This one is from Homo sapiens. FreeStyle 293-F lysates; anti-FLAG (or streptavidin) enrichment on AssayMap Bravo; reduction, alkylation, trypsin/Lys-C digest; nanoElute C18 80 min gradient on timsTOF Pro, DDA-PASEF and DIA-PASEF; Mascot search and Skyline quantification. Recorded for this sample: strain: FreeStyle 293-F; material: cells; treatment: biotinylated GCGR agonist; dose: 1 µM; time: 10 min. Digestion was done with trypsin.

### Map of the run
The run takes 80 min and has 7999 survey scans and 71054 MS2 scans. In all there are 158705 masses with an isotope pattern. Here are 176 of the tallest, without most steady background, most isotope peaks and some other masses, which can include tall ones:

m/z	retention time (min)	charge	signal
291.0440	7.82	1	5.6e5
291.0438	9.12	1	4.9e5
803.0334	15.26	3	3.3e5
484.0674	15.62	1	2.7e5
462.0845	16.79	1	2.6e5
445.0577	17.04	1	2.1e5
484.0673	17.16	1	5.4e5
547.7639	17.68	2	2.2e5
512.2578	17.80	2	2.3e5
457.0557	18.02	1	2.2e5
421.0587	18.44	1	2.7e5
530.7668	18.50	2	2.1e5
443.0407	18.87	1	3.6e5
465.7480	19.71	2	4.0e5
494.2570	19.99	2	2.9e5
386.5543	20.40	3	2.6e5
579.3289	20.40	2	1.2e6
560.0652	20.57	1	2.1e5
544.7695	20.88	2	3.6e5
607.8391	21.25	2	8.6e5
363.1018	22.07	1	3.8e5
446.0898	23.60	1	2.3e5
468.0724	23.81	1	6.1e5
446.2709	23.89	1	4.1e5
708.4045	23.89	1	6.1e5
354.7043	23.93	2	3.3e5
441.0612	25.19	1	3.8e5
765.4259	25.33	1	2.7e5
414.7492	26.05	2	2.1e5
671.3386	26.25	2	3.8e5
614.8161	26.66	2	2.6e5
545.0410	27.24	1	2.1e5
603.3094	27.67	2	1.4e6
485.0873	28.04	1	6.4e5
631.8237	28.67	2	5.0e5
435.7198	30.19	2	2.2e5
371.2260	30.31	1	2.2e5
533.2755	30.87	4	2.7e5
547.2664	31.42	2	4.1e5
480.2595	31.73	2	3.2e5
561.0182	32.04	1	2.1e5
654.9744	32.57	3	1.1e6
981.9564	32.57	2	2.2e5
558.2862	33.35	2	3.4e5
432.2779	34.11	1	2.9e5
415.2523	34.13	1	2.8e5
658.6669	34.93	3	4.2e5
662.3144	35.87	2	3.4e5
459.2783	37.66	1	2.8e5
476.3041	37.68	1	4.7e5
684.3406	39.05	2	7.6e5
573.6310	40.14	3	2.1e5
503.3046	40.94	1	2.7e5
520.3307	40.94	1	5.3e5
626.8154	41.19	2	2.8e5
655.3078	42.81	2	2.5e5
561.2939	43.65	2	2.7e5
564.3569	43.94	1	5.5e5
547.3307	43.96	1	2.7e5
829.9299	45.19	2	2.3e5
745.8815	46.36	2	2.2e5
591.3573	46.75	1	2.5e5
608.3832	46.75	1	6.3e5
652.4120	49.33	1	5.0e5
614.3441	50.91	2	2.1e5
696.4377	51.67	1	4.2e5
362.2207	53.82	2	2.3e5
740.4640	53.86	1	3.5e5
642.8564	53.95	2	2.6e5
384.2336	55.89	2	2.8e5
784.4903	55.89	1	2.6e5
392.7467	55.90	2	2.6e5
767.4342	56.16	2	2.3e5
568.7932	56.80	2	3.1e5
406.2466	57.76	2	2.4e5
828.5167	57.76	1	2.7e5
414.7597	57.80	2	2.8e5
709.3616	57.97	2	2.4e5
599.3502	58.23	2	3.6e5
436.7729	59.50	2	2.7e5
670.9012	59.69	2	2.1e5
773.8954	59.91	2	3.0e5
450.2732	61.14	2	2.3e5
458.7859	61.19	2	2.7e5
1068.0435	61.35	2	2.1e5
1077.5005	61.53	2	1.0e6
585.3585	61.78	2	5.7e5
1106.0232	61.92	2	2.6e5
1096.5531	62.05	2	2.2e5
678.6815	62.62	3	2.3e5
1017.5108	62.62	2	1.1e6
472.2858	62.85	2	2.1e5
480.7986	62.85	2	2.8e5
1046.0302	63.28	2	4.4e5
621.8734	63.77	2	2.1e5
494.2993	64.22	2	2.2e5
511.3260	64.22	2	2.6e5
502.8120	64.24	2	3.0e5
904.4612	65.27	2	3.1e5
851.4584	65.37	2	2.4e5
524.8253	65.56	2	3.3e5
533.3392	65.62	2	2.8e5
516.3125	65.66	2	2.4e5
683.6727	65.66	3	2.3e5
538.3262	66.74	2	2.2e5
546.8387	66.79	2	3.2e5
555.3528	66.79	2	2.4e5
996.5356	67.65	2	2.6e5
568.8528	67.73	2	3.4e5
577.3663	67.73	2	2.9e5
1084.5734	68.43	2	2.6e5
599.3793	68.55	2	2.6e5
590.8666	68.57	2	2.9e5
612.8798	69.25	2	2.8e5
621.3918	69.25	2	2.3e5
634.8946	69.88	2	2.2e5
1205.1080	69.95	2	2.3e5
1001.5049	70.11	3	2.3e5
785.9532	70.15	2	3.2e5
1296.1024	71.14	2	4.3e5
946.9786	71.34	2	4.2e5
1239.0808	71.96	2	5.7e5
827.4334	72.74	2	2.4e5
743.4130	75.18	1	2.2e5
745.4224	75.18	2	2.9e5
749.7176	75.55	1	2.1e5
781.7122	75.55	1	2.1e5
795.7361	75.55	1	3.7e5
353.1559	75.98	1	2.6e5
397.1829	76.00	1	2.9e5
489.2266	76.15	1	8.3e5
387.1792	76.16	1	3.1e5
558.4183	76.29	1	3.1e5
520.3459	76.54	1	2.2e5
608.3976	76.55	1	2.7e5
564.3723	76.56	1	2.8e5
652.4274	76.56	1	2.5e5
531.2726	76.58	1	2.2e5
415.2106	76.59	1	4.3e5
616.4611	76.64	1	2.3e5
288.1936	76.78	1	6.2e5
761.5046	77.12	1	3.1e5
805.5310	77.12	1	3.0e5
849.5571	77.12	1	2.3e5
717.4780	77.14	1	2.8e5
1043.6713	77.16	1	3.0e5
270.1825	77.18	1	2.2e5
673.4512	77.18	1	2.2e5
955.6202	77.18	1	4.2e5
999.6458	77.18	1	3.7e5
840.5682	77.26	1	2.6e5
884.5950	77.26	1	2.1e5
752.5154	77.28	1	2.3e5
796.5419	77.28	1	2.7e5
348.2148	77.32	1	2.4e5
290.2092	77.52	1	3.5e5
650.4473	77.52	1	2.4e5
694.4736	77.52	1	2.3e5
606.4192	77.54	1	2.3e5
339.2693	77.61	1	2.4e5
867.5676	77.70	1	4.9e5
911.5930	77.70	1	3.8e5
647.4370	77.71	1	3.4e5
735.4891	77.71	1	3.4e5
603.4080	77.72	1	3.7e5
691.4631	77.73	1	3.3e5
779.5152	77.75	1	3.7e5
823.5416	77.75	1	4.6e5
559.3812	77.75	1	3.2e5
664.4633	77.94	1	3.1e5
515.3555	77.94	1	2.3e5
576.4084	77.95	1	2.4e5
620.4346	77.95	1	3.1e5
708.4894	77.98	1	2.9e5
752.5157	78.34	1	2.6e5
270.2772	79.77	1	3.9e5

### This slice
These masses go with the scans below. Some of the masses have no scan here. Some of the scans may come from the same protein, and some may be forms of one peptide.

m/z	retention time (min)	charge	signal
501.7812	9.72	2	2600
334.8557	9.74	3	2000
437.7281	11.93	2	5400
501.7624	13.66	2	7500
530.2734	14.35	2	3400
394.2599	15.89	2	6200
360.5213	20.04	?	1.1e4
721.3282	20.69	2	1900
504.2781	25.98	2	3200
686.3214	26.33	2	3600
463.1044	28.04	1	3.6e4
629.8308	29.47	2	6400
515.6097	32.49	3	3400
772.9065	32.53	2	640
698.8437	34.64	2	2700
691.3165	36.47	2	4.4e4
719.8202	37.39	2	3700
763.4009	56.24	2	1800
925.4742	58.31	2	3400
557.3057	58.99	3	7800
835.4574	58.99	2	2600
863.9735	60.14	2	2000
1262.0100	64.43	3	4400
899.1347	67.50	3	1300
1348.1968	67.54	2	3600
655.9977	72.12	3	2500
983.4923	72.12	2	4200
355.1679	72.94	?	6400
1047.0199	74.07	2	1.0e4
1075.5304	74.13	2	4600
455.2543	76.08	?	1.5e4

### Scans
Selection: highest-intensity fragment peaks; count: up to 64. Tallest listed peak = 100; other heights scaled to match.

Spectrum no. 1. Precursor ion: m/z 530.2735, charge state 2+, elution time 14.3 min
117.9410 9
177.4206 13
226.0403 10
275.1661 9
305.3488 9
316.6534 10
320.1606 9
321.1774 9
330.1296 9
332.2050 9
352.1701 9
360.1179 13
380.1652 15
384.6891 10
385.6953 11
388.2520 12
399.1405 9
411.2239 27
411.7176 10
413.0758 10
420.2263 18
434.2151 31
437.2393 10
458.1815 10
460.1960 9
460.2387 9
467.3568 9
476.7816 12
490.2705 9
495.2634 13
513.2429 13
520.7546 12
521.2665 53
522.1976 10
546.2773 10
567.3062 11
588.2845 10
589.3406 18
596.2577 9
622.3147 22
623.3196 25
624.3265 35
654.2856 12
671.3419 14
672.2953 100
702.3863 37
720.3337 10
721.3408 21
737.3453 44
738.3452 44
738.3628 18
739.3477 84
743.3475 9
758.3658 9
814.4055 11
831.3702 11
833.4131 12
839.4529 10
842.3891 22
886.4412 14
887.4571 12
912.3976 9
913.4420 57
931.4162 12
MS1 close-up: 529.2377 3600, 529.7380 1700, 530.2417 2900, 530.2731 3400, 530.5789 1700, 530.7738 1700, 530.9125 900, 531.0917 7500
Peak assignments: b5 at 672.2953, b8 at 913.4420, p-H2O²⁺ at 521.2665, b7 at 842.3891, b5-H2O at 654.2856, y4 at 388.2520, y8²⁺ at 437.2393, int EAE at 330.1296, y3 at 275.1661
Candidate: E[+57.0215]REAELGAK
Confidence: toss-up, 45%
Runners-up: [+57.0215]-EREAELGAK, long shot, 25%
Too few site-determining ions to place the modification firmly.
From: Polyadenylate-binding protein 4 (PABPC4, Q13310), if the peptide is right

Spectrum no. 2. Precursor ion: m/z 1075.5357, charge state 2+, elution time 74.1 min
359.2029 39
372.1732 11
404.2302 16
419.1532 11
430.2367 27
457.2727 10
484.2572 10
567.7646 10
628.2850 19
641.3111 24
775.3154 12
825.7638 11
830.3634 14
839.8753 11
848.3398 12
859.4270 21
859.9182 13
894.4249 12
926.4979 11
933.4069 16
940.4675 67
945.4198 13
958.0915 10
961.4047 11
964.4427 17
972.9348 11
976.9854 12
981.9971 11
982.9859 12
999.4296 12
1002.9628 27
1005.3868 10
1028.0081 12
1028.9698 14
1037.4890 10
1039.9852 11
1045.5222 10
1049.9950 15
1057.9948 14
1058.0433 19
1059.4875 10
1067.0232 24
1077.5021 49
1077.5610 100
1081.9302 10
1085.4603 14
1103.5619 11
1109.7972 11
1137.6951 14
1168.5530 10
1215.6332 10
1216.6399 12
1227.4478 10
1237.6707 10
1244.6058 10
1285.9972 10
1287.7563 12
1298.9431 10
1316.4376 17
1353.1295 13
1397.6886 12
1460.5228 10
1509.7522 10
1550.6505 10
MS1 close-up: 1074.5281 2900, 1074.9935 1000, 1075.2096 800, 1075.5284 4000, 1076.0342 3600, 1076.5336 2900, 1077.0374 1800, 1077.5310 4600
Peak assignments: y16²⁺ at 940.4675, y3 at 359.2029, y4 at 430.2367, b6 at 641.3111, p-NH3²⁺ at 1067.0232, y13 at 1509.7522
Candidate: [+57.0215]-AAAPC[+57.0215]IIFFDELDSLAPSR
Confidence: toss-up, 40%
Runners-up: none close
From: Peroxisomal ATPase PEX6 (PEX6, Q13608), if the peptide is right

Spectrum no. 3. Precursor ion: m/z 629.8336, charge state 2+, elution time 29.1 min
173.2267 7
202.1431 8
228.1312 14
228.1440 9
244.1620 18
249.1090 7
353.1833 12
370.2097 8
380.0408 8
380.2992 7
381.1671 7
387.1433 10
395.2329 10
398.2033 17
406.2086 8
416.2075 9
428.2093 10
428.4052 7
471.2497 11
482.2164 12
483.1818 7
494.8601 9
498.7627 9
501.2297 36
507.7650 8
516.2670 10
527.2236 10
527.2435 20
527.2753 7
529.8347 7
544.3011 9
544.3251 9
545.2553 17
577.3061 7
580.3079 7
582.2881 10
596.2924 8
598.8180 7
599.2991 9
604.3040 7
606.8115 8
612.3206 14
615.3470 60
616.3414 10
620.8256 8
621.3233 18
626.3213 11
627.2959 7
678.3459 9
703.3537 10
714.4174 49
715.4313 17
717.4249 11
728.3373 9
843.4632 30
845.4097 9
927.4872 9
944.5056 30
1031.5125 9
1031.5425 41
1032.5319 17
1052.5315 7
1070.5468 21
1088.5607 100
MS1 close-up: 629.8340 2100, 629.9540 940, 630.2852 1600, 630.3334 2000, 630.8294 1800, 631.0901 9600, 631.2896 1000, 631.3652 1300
Peak assignments: y11 at 1088.5607, y6 at 615.3470, y7 at 714.4174, y10 at 1031.5425, y8 at 843.4632, y9 at 944.5056, y11-H2O at 1070.5468, b5-H2O at 527.2435, p-NH3²⁺ at 621.3233, y2 at 244.1620, b4-H2O at 398.2033, b5 at 545.2553, b2 at 228.1312, b6-H2O at 626.3213, y10²⁺ at 516.2670, y9-NH3 at 927.4872, y5 at 544.3011, b4 at 416.2075, p-H2O²⁺ at 620.8256, y10-NH3²⁺ at 507.7650, y5-NH3 at 527.2753
Candidate: [+57.0215]-LGSTEVASNVPK
Confidence: likely, 80%
Runners-up: none close
From: YTH domain-containing family protein 2 (YTHDF2, Q9Y5A9), if the peptide is right

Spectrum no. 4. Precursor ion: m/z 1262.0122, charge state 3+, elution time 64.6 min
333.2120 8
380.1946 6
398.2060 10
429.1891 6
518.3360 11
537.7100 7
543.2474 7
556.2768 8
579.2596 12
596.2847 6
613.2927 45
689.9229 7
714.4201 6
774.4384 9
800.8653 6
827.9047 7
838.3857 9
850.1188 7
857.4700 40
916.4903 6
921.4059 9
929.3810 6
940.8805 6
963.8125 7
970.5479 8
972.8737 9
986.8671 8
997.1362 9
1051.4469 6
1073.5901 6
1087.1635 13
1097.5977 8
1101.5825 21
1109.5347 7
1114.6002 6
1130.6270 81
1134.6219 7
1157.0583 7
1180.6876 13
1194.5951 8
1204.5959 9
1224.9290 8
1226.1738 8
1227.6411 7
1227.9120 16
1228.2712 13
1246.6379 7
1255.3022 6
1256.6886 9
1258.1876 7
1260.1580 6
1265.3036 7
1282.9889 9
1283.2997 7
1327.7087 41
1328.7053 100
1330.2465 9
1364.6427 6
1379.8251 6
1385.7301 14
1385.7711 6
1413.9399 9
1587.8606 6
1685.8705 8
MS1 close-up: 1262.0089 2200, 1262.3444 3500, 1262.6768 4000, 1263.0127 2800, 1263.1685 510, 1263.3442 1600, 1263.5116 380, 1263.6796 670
Peak assignments: b11 at 1130.6270, b6 at 613.2927, y29²⁺ at 1327.7087, y9 at 857.4700, y12 at 1180.6876, int PPPLL at 518.3360, y10 at 970.5479, y3 at 333.2120
Candidate: [+57.0215]-ASPATQPPPLLPPSATGPDATVGGPAPTPLLPPSATASVK
Confidence: long shot, 35%
Runners-up: none close
From: KH domain-containing, RNA-binding, signal transduction-associated protein 1 (KHDRBS1, Q07666), if the peptide is right

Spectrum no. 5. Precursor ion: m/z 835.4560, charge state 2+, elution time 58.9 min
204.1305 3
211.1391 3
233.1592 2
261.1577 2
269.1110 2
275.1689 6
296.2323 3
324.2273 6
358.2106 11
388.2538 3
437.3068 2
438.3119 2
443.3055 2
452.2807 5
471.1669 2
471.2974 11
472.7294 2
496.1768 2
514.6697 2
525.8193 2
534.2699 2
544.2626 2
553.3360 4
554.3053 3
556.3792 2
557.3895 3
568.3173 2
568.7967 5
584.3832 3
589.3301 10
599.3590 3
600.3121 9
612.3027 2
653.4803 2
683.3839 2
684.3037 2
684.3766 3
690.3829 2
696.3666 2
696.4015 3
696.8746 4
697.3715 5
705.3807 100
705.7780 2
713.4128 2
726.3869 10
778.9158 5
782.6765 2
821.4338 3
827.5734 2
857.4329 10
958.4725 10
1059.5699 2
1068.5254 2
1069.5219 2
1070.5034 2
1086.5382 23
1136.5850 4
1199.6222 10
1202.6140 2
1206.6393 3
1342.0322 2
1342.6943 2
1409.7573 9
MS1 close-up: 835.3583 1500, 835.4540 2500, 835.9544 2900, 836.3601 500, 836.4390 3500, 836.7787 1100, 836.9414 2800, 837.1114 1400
Peak assignments: y13²⁺ at 705.3807, y10 at 1086.5382, b4 at 471.2974, b3 at 358.2106, y11 at 1199.6222, y7 at 726.3869, y6 at 589.3301, y8 at 857.4329, y9 at 958.4725, y11²⁺ at 600.3121, y13 at 1409.7573, int PLI at 324.2273, y3 at 275.1689, y13-NH3²⁺ M+1 at 697.3715, y14²⁺ at 778.9158, y13-NH3²⁺ at 696.8746, int PLIQT at 553.3360, y4 at 388.2538, int PLIQTM at 684.3766, y2 at 204.1305, b5 at 584.3832, b2 at 261.1577, y10-NH3 at 1069.5219, y13-H2O²⁺ at 696.3666, y10-H2O at 1068.5254
Candidate: LFPLIQTMHSNLAGK
Confidence: near certain, 99%
Runners-up: none close
From: Polyadenylate-binding protein 4 (PABPC4, Q13310)

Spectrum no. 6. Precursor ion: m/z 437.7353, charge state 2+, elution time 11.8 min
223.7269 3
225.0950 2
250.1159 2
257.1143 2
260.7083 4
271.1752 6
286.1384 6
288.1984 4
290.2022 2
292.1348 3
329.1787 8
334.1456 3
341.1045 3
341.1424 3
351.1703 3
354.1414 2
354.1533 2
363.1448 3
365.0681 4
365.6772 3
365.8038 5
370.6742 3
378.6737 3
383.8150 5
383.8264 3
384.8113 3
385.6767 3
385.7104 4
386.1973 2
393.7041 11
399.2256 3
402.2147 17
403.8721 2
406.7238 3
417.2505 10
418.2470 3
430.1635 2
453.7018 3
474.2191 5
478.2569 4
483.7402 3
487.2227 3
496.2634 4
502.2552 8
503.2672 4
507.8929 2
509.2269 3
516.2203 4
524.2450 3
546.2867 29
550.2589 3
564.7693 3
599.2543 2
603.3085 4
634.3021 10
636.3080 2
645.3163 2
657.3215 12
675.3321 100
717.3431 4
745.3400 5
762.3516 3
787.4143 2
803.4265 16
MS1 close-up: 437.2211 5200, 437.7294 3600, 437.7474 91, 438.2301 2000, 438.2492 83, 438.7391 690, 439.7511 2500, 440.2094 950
Peak assignments: y5 at 675.3321, y4 at 546.2867, y6²⁺ at 402.2147, y6 at 803.4265, y5-H2O at 657.3215, y6-NH3²⁺ at 393.7041, y3 at 417.2505, b3 at 329.1787, y2-NH3 at 271.1752, y2 at 288.1984
Candidate: AKEEELR
Confidence: near certain, 98%
Runners-up: none close
From: KH domain-containing, RNA-binding, signal transduction-associated protein 1 (KHDRBS1, Q07666) (or a close relative)

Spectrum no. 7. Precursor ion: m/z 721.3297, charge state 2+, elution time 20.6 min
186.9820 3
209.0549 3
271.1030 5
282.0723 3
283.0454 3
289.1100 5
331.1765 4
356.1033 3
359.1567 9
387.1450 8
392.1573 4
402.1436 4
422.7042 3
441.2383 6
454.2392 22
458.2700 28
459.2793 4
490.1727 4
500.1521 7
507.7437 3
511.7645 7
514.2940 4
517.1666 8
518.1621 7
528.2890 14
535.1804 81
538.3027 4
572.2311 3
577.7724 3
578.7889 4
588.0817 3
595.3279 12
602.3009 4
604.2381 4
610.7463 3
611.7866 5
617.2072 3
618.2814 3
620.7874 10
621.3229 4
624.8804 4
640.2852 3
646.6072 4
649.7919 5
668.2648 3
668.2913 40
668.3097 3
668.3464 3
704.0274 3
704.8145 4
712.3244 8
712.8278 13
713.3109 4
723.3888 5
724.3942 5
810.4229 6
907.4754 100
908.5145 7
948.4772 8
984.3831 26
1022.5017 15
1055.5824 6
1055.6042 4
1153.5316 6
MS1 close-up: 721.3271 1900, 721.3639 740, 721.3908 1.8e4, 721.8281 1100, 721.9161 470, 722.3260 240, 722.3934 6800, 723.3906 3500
Peak assignments: y9 at 907.4754, b5 at 535.1804, y4 at 458.2700, b10 at 984.3831, y9²⁺ at 454.2392, y10 at 1022.5017, p-H2O²⁺ M+1 at 712.8278, y5 at 595.3279, y12²⁺ at 620.7874, p-H2O²⁺ at 712.3244, b5-H2O at 517.1666, y11 at 1153.5316, y8 at 810.4229, y4-NH3 at 441.2383, y12-H2O²⁺ at 611.7866, b3-H2O at 271.1030, b3 at 289.1100, y7 at 723.3888, b4-H2O at 402.1436, y13-H2O²⁺ at 640.2852
Candidate: [+57.0215]-SGSMDPSGAHPSVR
Confidence: likely, 65%
Runners-up: none close
From: KH domain-containing, RNA-binding, signal transduction-associated protein 1 (KHDRBS1, Q07666), if the peptide is right

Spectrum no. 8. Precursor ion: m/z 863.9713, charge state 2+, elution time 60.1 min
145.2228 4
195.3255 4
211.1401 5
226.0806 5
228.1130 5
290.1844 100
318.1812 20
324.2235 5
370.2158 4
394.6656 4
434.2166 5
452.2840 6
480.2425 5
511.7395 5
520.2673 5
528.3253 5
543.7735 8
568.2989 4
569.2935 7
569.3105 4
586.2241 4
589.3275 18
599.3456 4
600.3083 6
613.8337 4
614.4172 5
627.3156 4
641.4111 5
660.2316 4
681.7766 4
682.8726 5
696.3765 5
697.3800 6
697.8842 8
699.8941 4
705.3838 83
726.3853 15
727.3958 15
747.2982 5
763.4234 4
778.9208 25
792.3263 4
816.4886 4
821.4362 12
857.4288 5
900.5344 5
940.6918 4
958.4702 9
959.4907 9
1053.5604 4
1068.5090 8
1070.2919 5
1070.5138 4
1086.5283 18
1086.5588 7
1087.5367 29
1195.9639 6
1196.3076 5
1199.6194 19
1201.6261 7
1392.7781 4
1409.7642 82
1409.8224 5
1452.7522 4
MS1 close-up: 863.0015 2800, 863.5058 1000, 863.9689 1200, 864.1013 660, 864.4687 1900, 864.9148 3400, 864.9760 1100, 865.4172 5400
Against scan 5, this peptide measures about 57.03 Da heavier. Recurring here: scan 5's y8, y9, y10, y11, y11²⁺, y13, y13²⁺ and y14²⁺. Shifted by that mass: that scan's b2 to 318.1812, b4 to 528.3253, b5 to 641.4111.
Peak assignments: a2 at 290.1844, y13²⁺ at 705.3838, y13 at 1409.7642, y14²⁺ at 778.9208, b2 at 318.1812, y11 at 1199.6194, y10 at 1086.5283, y6 at 589.3275, y7 at 726.3853, y9 at 958.4702, y10²⁺ at 543.7735, y10-H2O at 1068.5090, int PLIQ at 452.2840, y11²⁺ at 600.3083, y8 at 857.4288, b5 at 641.4111, b4 at 528.3253, y13-H2O²⁺ at 696.3765, b12 at 1452.7522
Candidate: [+57.0215]-LFPLIQTMHSNLAGK
Confidence: likely, 80%
Runners-up: none close
From: Polyadenylate-binding protein 4 (PABPC4, Q13310), if the peptide is right

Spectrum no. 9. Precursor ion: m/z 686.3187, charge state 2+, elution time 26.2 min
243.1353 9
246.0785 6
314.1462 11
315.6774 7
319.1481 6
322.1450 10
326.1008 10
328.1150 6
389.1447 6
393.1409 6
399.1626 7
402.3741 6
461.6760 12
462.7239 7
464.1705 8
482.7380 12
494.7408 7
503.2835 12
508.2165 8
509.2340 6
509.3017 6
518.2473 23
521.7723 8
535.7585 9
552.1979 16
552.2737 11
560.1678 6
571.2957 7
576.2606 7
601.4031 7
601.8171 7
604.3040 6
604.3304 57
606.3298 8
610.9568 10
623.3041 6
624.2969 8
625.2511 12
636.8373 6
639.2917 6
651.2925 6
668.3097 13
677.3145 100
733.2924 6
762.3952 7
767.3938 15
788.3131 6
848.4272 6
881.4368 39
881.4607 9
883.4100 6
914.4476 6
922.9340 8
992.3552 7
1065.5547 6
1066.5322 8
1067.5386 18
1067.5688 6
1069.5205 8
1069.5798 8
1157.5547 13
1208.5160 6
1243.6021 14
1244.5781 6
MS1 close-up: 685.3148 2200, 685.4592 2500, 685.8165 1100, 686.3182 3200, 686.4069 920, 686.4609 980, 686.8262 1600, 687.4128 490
Peak assignments: p-H2O²⁺ at 677.3145, y5 at 604.3304, y7 at 881.4368, y6 at 767.3938, y8-H2O²⁺ at 482.7380, y4 at 503.2835, y9 at 1069.5205, b11-NH3 at 1208.5160
Candidate: QSSSTNYTNELK
Confidence: near certain, 99%
Runners-up: none close
From: LIM domain and actin-binding protein 1 (LIMA1, Q9UHB6)

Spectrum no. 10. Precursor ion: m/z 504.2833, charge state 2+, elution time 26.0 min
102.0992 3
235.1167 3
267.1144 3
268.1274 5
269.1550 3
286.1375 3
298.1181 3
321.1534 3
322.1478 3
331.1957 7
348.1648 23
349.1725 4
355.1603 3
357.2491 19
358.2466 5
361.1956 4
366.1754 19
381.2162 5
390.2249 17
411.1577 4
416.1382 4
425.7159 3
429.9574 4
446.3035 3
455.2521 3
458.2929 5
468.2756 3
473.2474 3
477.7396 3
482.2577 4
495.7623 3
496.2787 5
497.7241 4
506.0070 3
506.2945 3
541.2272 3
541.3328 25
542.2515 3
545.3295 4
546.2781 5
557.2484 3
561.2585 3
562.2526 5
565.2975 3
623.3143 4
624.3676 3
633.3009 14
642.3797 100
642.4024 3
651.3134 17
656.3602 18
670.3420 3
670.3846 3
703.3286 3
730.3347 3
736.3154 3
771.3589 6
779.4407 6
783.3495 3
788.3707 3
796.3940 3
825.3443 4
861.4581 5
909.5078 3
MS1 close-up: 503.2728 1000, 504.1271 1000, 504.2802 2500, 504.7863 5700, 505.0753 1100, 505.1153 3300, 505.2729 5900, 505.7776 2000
Peak assignments: y6 at 642.3797, b3-H2O at 348.1648, b3 at 366.1754, y3 at 357.2491, b6 at 651.3134, y7²⁺ at 390.2249, b6-H2O at 633.3009, y7 at 779.4407, y7-H2O²⁺ at 381.2162, b8 at 861.4581, int PST-H2O at 268.1274, y4 at 458.2929, int PSTPL at 496.2787, y5 at 545.3295, a6 at 623.3143, y6-H2O at 624.3676, int HP at 235.1167, int PST at 286.1375, p-NH3²⁺ at 495.7623
Candidate: DLHPSTPLK
Confidence: near certain, 99%
Runners-up: none close
From: Protein O-mannosyl-transferase TMTC3 (TMTC3, Q6ZXV5)

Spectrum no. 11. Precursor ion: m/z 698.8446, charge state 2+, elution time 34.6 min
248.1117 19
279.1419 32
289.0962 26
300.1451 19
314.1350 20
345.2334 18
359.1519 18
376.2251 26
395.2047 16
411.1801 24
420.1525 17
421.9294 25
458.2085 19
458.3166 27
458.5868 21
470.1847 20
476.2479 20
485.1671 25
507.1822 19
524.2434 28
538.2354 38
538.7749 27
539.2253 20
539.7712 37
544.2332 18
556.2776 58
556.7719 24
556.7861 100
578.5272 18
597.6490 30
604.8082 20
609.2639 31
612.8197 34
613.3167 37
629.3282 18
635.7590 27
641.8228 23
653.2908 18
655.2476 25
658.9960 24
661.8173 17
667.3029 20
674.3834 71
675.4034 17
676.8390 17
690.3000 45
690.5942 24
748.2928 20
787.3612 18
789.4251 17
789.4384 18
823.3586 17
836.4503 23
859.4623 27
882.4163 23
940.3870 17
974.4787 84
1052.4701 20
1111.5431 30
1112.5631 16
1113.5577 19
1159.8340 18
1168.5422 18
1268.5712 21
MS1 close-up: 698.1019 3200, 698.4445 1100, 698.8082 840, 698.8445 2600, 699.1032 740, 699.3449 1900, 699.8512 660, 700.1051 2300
Peak assignments: y9 at 974.4787, y6 at 674.3834, y10²⁺ at 556.2776, b4 at 538.2354, y11²⁺ M+1 at 613.3167, y11²⁺ at 612.8197, b5 at 609.2639, y10 at 1111.5431, y8 at 859.4623, y4 at 458.3166, b8²⁺ at 470.1847, b9 at 1052.4701, a3 at 395.2047
Candidate: [+57.0215]-DLHDANTDLIGR
Confidence: likely, 70%
Runners-up: D[+57.0215]LHDANTDLIGR, long shot, 20%
Too few site-determining ions to place the modification firmly.
From: Monocarboxylate transporter 1 (SLC16A1, P53985)

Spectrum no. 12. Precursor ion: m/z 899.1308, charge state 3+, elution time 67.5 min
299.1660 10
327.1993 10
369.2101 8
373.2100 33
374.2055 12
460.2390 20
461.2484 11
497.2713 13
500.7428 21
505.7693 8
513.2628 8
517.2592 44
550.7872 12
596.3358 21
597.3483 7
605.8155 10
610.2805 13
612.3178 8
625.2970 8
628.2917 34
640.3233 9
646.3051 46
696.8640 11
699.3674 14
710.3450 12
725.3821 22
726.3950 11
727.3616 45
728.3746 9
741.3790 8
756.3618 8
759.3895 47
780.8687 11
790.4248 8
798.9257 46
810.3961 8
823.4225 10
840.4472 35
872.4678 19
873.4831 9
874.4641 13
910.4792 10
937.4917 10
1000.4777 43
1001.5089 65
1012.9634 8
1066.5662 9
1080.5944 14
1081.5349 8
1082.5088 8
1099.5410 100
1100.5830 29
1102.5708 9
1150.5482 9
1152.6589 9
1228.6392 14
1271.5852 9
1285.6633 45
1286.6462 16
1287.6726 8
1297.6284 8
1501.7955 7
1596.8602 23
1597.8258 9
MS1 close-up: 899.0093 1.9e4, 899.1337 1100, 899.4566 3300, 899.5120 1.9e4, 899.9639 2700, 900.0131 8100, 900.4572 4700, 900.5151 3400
Peak assignments: b10 at 1099.5410, y9 at 1001.5089, y7 at 759.3895, y6 at 646.3051, y15²⁺ at 798.9257, b7 at 727.3616, y12 at 1285.6633, y5 at 517.2592, b9 at 1000.4777, b8 at 840.4472, b6 at 628.2917, y3 at 373.2100, y10 at 1100.5830, y15 at 1596.8602, int PTIGQV at 596.3358, y4 at 460.2390, y8 at 872.4678, a7 at 699.3674, y11 at 1228.6392, b6-H2O at 610.2805, int PTIGQ at 497.2713, y10²⁺ at 550.7872, b7-NH3 at 710.3450, b3 at 327.1993, y11-H2O²⁺ at 605.8155, b8-NH3 at 823.4225, b5 at 513.2628, y7-H2O at 741.3790, b12 at 1297.6284, b10-H2O at 1081.5349, b10-NH3 at 1082.5088, int PTIG at 369.2101, y15-NH3²⁺ at 790.4248
Candidate: VVQEGDVLC[+57.0215]VPTIGQVEILEGSPEK
Confidence: near certain, 99%
Runners-up: none close
From: Peroxisomal ATPase PEX6 (PEX6, Q13608)

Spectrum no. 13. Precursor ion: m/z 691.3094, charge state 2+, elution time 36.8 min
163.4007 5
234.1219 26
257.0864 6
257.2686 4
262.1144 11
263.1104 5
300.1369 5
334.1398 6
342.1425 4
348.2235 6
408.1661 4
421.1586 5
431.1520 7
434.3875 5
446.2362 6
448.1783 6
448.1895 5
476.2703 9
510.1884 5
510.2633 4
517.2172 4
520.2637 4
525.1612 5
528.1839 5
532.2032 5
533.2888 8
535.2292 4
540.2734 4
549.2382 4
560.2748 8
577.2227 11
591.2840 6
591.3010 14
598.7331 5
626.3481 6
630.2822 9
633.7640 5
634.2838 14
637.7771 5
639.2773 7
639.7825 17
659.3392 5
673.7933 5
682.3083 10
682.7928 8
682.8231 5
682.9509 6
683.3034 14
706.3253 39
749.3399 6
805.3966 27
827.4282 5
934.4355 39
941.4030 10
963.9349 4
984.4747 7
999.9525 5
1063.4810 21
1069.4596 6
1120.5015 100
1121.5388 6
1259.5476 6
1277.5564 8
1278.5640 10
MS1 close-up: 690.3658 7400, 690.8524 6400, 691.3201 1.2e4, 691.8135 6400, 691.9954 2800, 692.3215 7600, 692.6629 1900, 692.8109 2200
Peak assignments: y10 at 1120.5015, y8 at 934.4355, y6 at 706.3253, y7 at 805.3966, a2 at 234.1219, y9 at 1063.4810, y11²⁺ at 634.2838, y5 at 591.3010, b5 at 577.2227, b2 at 262.1144, p-H2O²⁺ at 682.3083, y4 at 476.2703, p-NH3²⁺ at 682.7928, b4-NH3 at 431.1520, b4 at 448.1783, int FGE at 334.1398
Candidate: NFGEEVDDESLK
Confidence: near certain, 99%
Runners-up: none close
From: Polyadenylate-binding protein 4 (PABPC4, Q13310)

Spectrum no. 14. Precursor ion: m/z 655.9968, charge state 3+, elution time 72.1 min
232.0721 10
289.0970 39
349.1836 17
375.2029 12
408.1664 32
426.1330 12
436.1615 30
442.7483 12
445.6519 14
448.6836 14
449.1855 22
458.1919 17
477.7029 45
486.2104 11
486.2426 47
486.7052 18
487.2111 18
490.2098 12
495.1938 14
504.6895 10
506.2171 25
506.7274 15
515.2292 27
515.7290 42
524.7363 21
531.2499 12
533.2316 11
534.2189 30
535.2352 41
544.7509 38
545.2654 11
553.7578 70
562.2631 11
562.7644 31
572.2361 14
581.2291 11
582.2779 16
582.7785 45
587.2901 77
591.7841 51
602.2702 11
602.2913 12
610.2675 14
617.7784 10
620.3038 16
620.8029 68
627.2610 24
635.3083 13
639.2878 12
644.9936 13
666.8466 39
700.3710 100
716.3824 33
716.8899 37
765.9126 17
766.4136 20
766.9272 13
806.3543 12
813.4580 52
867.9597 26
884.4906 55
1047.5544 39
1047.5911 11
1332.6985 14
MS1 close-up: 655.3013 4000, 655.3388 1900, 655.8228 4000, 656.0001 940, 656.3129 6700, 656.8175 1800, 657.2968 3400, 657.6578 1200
Peak assignments: y6 at 700.3710, y5 at 587.2901, y8 at 884.4906, y7 at 813.4580, y4 at 486.2426, b5 at 535.2352, y12²⁺ at 666.8466, b3 at 289.0970, y9 at 1047.5544, y13²⁺ M+1 at 716.8899, y13²⁺ at 716.3824, a4 at 408.1664, b4 at 436.1615, y16²⁺ at 867.9597, y14²⁺ M+1 at 766.4136, y3 at 349.1836, y14²⁺ at 765.9126, y12 at 1332.6985, y8²⁺ at 442.7483, b8 at 806.3543, int AGFV at 375.2029, b2 at 232.0721
Candidate: C[+57.0215]AGFVVGDLYALLTHSSR
Confidence: near certain, 99%
Runners-up: none close
From: Peroxisomal ATPase PEX6 (PEX6, Q13608)

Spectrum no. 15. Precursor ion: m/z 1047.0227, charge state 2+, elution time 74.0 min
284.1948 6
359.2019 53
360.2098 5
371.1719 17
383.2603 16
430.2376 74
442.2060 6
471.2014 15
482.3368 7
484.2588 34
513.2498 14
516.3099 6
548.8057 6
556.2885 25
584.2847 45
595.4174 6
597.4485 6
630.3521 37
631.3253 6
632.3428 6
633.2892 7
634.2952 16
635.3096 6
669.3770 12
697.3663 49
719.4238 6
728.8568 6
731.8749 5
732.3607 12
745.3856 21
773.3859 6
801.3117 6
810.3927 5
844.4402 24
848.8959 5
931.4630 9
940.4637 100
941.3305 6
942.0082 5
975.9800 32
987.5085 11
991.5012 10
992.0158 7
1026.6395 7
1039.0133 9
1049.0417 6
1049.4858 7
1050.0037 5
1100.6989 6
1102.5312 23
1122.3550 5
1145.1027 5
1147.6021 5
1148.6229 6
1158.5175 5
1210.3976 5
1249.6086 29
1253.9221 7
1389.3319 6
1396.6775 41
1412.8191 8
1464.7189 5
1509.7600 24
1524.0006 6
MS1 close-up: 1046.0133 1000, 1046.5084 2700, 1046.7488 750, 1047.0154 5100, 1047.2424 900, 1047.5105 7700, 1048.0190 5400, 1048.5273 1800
Peak assignments: y16²⁺ at 940.4637, y4 at 430.2376, y3 at 359.2019, b7 at 697.3663, b6 at 584.2847, y12 at 1396.6775, y6 at 630.3521, int PC[+57.0215]II at 484.2588, y17²⁺ at 975.9800, y11 at 1249.6086, a6 at 556.2885, b8 at 844.4402, y13 at 1509.7600, y10 at 1102.5312, y7 at 745.3856, int PC[+57.0215]I at 371.1719, b5 at 471.2014, a7 at 669.3770, y9 at 987.5085, b9 at 991.5012, y16-H2O²⁺ at 931.4630, int PC[+57.0215]IIF at 631.3253
Candidate: AAAPC[+57.0215]IIFFDELDSLAPSR
Confidence: near certain, 99%
Runners-up: none close
From: Peroxisomal ATPase PEX6 (PEX6, Q13608)

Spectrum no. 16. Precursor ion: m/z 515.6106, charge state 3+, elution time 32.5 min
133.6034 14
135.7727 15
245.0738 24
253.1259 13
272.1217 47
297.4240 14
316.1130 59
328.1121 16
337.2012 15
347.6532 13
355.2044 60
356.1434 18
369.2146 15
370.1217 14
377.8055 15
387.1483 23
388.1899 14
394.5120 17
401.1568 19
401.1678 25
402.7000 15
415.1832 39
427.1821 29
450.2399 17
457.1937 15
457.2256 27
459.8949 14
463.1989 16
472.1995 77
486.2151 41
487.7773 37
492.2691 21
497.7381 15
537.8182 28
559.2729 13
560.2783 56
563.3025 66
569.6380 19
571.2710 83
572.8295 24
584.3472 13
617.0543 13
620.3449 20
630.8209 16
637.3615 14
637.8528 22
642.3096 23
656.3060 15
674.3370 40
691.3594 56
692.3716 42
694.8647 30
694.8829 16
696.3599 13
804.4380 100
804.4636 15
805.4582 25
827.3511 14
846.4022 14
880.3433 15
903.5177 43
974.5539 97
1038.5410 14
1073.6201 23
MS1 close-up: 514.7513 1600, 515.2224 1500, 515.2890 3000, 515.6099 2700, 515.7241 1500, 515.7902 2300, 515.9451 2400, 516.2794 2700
Peak assignments: y7 at 804.4380, y9 at 974.5539, b5 at 571.2710, b4 at 472.1995, y5 at 563.3025, y3 at 355.2044, int DEA at 316.1130, y6 at 691.3594, b2 at 272.1217, y8 at 903.5177, y6-NH3 at 674.3370, int DEAV at 415.1832, y9²⁺ at 487.7773, y13²⁺ at 694.8647, b3 at 401.1678, y11²⁺ at 572.8295, int DE at 245.0738, b6 at 642.3096, y10 at 1073.6201, y4 at 492.2691, y12²⁺ at 637.3615
Candidate: [+57.0215]-VDEAVAVLQAHHAK
Confidence: very likely, 85%
Runners-up: none close
From: Polyadenylate-binding protein 4 (PABPC4, Q13310)

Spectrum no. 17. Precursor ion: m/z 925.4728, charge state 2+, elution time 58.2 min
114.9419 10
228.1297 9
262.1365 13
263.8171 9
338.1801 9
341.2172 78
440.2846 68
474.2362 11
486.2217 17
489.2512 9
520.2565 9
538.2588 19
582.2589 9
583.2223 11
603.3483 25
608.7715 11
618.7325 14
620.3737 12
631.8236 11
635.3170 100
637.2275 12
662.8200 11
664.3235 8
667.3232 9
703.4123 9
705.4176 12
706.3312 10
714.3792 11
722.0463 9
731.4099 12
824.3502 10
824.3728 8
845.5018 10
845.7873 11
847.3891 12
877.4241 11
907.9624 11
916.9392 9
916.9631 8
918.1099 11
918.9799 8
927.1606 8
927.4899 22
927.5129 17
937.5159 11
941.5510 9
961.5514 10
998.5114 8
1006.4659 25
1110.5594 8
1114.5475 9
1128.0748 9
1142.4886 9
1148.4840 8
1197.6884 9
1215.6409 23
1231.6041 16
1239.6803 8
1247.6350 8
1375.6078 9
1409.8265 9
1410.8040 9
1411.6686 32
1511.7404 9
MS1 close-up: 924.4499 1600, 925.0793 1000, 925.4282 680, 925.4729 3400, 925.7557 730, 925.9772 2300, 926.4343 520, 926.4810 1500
Peak assignments: y5 at 635.3170, b3 at 341.2172, b4 at 440.2846, b5 at 603.3483, y8 at 1006.4659, b10 at 1215.6409, y4 at 538.2588, b6 at 731.4099, y7 at 877.4241, b6-NH3 at 714.3792, b2 at 228.1297, a6 at 703.4123, b13-NH3 at 1511.7404, y4-H2O at 520.2565, p-NH3²⁺ at 916.9631
Candidate: [+57.0215]-GLIVYQLENQPSEFR
Confidence: likely, 75%
Runners-up: none close
From: mRNA export factor RAE1 (RAE1, P78406), if the peptide is right

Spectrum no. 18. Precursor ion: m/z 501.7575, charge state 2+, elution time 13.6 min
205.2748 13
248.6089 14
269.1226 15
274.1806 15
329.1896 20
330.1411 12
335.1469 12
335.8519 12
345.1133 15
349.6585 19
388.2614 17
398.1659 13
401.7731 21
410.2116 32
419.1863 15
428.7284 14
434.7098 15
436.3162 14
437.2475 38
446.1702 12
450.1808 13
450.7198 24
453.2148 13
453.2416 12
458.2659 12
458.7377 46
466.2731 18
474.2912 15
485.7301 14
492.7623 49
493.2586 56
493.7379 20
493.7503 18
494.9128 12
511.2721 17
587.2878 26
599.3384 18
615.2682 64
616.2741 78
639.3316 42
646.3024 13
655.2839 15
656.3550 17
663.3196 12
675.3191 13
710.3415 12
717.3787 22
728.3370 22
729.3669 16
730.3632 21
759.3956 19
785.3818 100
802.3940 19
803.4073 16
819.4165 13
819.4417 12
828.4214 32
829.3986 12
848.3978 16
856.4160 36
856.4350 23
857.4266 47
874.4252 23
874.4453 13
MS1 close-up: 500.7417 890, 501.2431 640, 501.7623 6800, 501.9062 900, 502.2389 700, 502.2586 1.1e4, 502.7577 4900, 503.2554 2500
Peak assignments: b7 at 785.3818, b5 at 615.2682, p-NH3²⁺ at 493.2586, p-H2O²⁺ at 492.7623, y8²⁺ at 437.2475, b8 at 856.4160, a8 at 828.4214, y7 at 717.3787, y4 at 388.2614, b2-NH3 at 269.1226, y8-NH3²⁺ at 428.7284, b3-NH3 at 398.1659, b6-H2O at 710.3415
Candidate: EREAELGAK
Confidence: very likely, 90%
Runners-up: none close
From: Polyadenylate-binding protein 4 (PABPC4, Q13310)

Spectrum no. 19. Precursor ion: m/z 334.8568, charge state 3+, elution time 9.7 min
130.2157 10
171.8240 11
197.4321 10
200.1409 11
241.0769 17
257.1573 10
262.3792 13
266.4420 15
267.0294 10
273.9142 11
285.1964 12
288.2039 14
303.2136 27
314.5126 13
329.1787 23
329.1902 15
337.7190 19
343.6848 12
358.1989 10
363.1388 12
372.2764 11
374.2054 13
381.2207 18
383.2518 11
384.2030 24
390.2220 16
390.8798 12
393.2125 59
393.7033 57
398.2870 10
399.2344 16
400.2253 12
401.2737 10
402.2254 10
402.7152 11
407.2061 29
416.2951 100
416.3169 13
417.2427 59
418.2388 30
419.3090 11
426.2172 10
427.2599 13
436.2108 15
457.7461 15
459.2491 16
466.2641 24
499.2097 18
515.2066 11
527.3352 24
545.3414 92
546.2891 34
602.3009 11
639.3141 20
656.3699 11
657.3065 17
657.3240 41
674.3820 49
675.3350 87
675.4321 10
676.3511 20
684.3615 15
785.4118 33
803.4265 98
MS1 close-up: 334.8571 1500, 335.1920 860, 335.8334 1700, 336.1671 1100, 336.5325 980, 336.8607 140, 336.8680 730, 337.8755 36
Compared with scan 6, this peptide measures about 128.09 Da heavier. Shared peaks include scan 6's b3. Moved by the same mass, divided by the ion's charge: scan 6's y2 to 416.2951 (y3 here), y3 to 545.3414 (y4 here), y4 to 674.3820 (y5 here), y5 to 803.4265 (y6 here), y6²⁺ to 466.2641 (y7²⁺ here).
Peak assignments: y3 at 416.2951, y6 at 803.4265, y4 at 545.3414, y6-H2O²⁺ at 393.2125, y6-NH3²⁺ at 393.7033, y5 at 674.3820, y6-H2O at 785.4118, y2 at 303.2136, y4-H2O at 527.3352, y7²⁺ at 466.2641, b3 at 329.1787, int ELR at 399.2344, y7-NH3²⁺ at 457.7461, b2 at 200.1409, y5-H2O at 656.3699, y3-H2O at 398.2870
Candidate: AKEEELRK
Confidence: near certain, 99%
Runners-up: none close
From: KH domain-containing, RNA-binding, signal transduction-associated protein 1 (KHDRBS1, Q07666) (or a close relative)

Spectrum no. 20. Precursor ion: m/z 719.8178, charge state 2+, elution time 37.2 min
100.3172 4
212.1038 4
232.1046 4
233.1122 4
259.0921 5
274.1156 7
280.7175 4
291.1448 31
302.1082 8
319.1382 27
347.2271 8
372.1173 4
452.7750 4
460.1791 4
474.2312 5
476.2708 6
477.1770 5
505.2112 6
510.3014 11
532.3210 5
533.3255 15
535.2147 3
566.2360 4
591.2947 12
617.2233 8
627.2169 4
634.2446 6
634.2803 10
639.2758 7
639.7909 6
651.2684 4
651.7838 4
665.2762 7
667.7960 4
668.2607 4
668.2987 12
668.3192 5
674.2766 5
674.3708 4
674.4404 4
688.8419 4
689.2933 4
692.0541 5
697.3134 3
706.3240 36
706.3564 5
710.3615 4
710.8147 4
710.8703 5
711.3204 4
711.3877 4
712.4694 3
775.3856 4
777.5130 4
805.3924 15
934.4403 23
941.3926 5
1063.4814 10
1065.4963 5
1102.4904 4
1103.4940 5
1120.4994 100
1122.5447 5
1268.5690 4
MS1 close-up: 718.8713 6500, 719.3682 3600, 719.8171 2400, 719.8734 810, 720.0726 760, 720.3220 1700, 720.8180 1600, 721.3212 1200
Relative to scan 13, the neutral mass is about 57.02 Da heavier. Recurring here: scan 13's y4, y5, y6, y7, y8, y9, y10 and y11²⁺. Shifted by that mass: scan 13's b2 to 319.1382, b5 to 634.2446.
Peak assignments: y10 at 1120.4994, y6 at 706.3240, a2 at 291.1448, b2 at 319.1382, y8 at 934.4403, y7 at 805.3924, y5 at 591.2947, y9 at 1063.4814, y11²⁺ at 634.2803, b5-NH3 at 617.2233, b2-NH3 at 302.1082, y3 at 347.2271, y4 at 476.2708, b4 at 505.2112, b5 at 634.2446, int EE at 259.0921, y10-NH3 at 1103.4940, p-NH3²⁺ at 711.3204, p-H2O²⁺ at 710.8147, y10-H2O at 1102.4904, y6-NH3 at 689.2933
Candidate: [+57.0215]-NFGEEVDDESLK
Confidence: likely, 70%
Runners-up: none close
From: Polyadenylate-binding protein 4 (PABPC4, Q13310), if the peptide is right

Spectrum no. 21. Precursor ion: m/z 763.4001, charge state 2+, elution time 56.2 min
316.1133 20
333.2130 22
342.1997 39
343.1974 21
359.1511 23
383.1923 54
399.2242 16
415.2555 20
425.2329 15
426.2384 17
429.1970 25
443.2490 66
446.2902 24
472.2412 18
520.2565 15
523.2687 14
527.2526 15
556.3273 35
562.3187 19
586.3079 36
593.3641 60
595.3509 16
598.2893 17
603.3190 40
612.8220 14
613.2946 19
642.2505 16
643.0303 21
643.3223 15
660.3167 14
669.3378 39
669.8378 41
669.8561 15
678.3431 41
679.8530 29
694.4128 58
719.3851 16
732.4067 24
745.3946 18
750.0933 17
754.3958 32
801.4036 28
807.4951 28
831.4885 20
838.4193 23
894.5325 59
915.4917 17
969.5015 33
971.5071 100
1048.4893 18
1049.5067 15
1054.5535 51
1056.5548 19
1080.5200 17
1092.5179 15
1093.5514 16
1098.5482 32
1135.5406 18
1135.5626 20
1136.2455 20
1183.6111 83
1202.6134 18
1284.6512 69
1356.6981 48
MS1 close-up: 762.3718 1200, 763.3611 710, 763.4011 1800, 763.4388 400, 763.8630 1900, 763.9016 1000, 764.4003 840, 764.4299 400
Peak assignments: y10 at 1183.6111, y11 at 1284.6512, y5 at 593.3641, y8 at 894.5325, y6 at 694.4128, y9 at 1054.5535, y12²⁺ at 678.3431, y12-NH3²⁺ at 669.8378, y12-H2O²⁺ at 669.3378, p-H2O²⁺ at 754.3958, y7 at 807.4951, y4 at 446.2902, y3 at 333.2130, b4 at 343.1974, b5 at 472.2412, b10 at 1080.5200
Candidate: AVATEC[+57.0215]SLTFLSVK
Confidence: near certain, 99%
Runners-up: none close
From: Peroxisomal ATPase PEX6 (PEX6, Q13608)
Likely co-fragmented peptide: LLDTIGISQPQWR (2+), giving b3 at 342.1997, b4 at 443.2490, y4 at 586.3079, y6 at 801.4036, y8 at 971.5071

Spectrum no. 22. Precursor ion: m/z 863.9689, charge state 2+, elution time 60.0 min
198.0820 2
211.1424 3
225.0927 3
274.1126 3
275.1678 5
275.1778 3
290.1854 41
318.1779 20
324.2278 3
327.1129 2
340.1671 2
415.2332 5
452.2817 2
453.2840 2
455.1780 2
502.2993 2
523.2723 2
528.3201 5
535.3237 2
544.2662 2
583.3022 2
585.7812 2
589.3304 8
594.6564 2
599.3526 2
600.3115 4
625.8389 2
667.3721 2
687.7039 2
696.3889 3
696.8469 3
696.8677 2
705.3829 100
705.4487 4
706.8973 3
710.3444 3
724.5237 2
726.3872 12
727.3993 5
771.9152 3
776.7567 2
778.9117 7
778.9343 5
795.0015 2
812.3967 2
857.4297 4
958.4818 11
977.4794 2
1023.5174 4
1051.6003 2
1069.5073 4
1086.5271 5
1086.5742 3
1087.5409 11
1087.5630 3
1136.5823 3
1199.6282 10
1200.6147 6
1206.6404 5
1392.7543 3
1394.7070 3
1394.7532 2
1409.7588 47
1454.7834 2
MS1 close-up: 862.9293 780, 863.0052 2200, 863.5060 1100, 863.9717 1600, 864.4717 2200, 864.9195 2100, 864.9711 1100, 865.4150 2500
Against scan 5, the neutral mass is about 57.03 Da heavier. Shared peaks include scan 5's y8, y9, y10, y11, y11²⁺, y13, y13²⁺ and y14²⁺. Shifted by that mass: that scan's b2 to 318.1779, b3 to 415.2332, b4 to 528.3201.
Peak assignments: y13²⁺ at 705.3829, y13 at 1409.7588, a2 at 290.1854, b2 at 318.1779, y7 at 726.3872, y9 at 958.4818, y11 at 1199.6282, y6 at 589.3304, y14²⁺ at 778.9117, y3 at 275.1678, b3 at 415.2332, b4 at 528.3201, y10 at 1086.5271, y8 at 857.4297, y10-NH3 at 1069.5073, y11²⁺ at 600.3115, y13-NH3 at 1392.7543, int PL at 211.1424, y13-H2O²⁺ at 696.3889, int PLI at 324.2278, y5 at 502.2993, y13-NH3²⁺ at 696.8677
Candidate: [+57.0215]-LFPLIQTMHSNLAGK
Confidence: very likely, 85%
Runners-up: none close
From: Polyadenylate-binding protein 4 (PABPC4, Q13310)

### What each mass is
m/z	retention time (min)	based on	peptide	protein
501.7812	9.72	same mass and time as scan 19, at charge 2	AKEEELRK	KHDRBS1 (or a close relative)
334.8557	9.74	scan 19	AKEEELRK	KHDRBS1 (or a close relative)
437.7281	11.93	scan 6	AKEEELR	KHDRBS1 (or a close relative)
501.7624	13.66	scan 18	EREAELGAK	PABPC4
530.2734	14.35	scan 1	E[+57.0215]REAELGAK (only a guess)	PABPC4, if the peptide is right
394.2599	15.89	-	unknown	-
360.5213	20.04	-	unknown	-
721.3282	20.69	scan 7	[+57.0215]-SGSMDPSGAHPSVR (uncertain)	KHDRBS1, if the peptide is right
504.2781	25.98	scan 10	DLHPSTPLK	TMTC3
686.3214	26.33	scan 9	QSSSTNYTNELK	LIMA1
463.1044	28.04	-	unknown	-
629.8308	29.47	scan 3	[+57.0215]-LGSTEVASNVPK (uncertain)	YTHDF2, if the peptide is right
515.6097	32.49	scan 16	[+57.0215]-VDEAVAVLQAHHAK	PABPC4
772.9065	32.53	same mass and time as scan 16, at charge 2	[+57.0215]-VDEAVAVLQAHHAK	PABPC4
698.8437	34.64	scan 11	[+57.0215]-DLHDANTDLIGR (site uncertain)	SLC16A1
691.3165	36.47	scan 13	NFGEEVDDESLK	PABPC4
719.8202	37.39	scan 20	[+57.0215]-NFGEEVDDESLK (uncertain)	PABPC4, if the peptide is right
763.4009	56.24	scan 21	AVATEC[+57.0215]SLTFLSVK	PEX6
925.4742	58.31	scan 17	[+57.0215]-GLIVYQLENQPSEFR (uncertain)	RAE1, if the peptide is right
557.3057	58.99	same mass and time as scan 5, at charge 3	LFPLIQTMHSNLAGK	PABPC4
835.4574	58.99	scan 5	LFPLIQTMHSNLAGK	PABPC4
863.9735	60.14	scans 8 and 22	[+57.0215]-LFPLIQTMHSNLAGK	PABPC4
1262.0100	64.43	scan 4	[+57.0215]-ASPATQPPPLLPPSATGPDATVGGPAPTPLLPPSATASVK (only a guess)	KHDRBS1, if the peptide is right
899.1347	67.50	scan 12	VVQEGDVLC[+57.0215]VPTIGQVEILEGSPEK	PEX6
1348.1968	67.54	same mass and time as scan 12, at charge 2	VVQEGDVLC[+57.0215]VPTIGQVEILEGSPEK	PEX6
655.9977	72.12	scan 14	C[+57.0215]AGFVVGDLYALLTHSSR	PEX6
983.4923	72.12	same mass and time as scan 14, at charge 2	C[+57.0215]AGFVVGDLYALLTHSSR	PEX6
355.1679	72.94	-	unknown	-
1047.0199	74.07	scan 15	AAAPC[+57.0215]IIFFDELDSLAPSR	PEX6
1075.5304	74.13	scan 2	[+57.0215]-AAAPC[+57.0215]IIFFDELDSLAPSR (only a guess)	PEX6, if the peptide is right
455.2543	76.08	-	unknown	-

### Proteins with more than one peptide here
- Scans 5, 13, 16, 18 and 22: 4 peptides of Polyadenylate-binding protein 4 (PABPC4, Q13310). These scans cover residues 178-186, 197-208, 575-589 and 616-629 of its 644 residues. Scans 1, 8 and 20 may belong here too.
- Scans 6 and 19: 2 peptides of KH domain-containing, RNA-binding, signal transduction-associated protein 1 (KHDRBS1, Q07666). These scans cover residues 207-214 of its 443 residues. Each could also come from a close relative. Scans 4 and 7 may belong here too.
- Scans 12, 14, 15 and 21: 4 peptides of Peroxisomal ATPase PEX6 (PEX6, Q13608). These scans cover residues 350-374, 627-644, 756-769 and 794-812 of its 980 residues. Scan 2 may belong here too.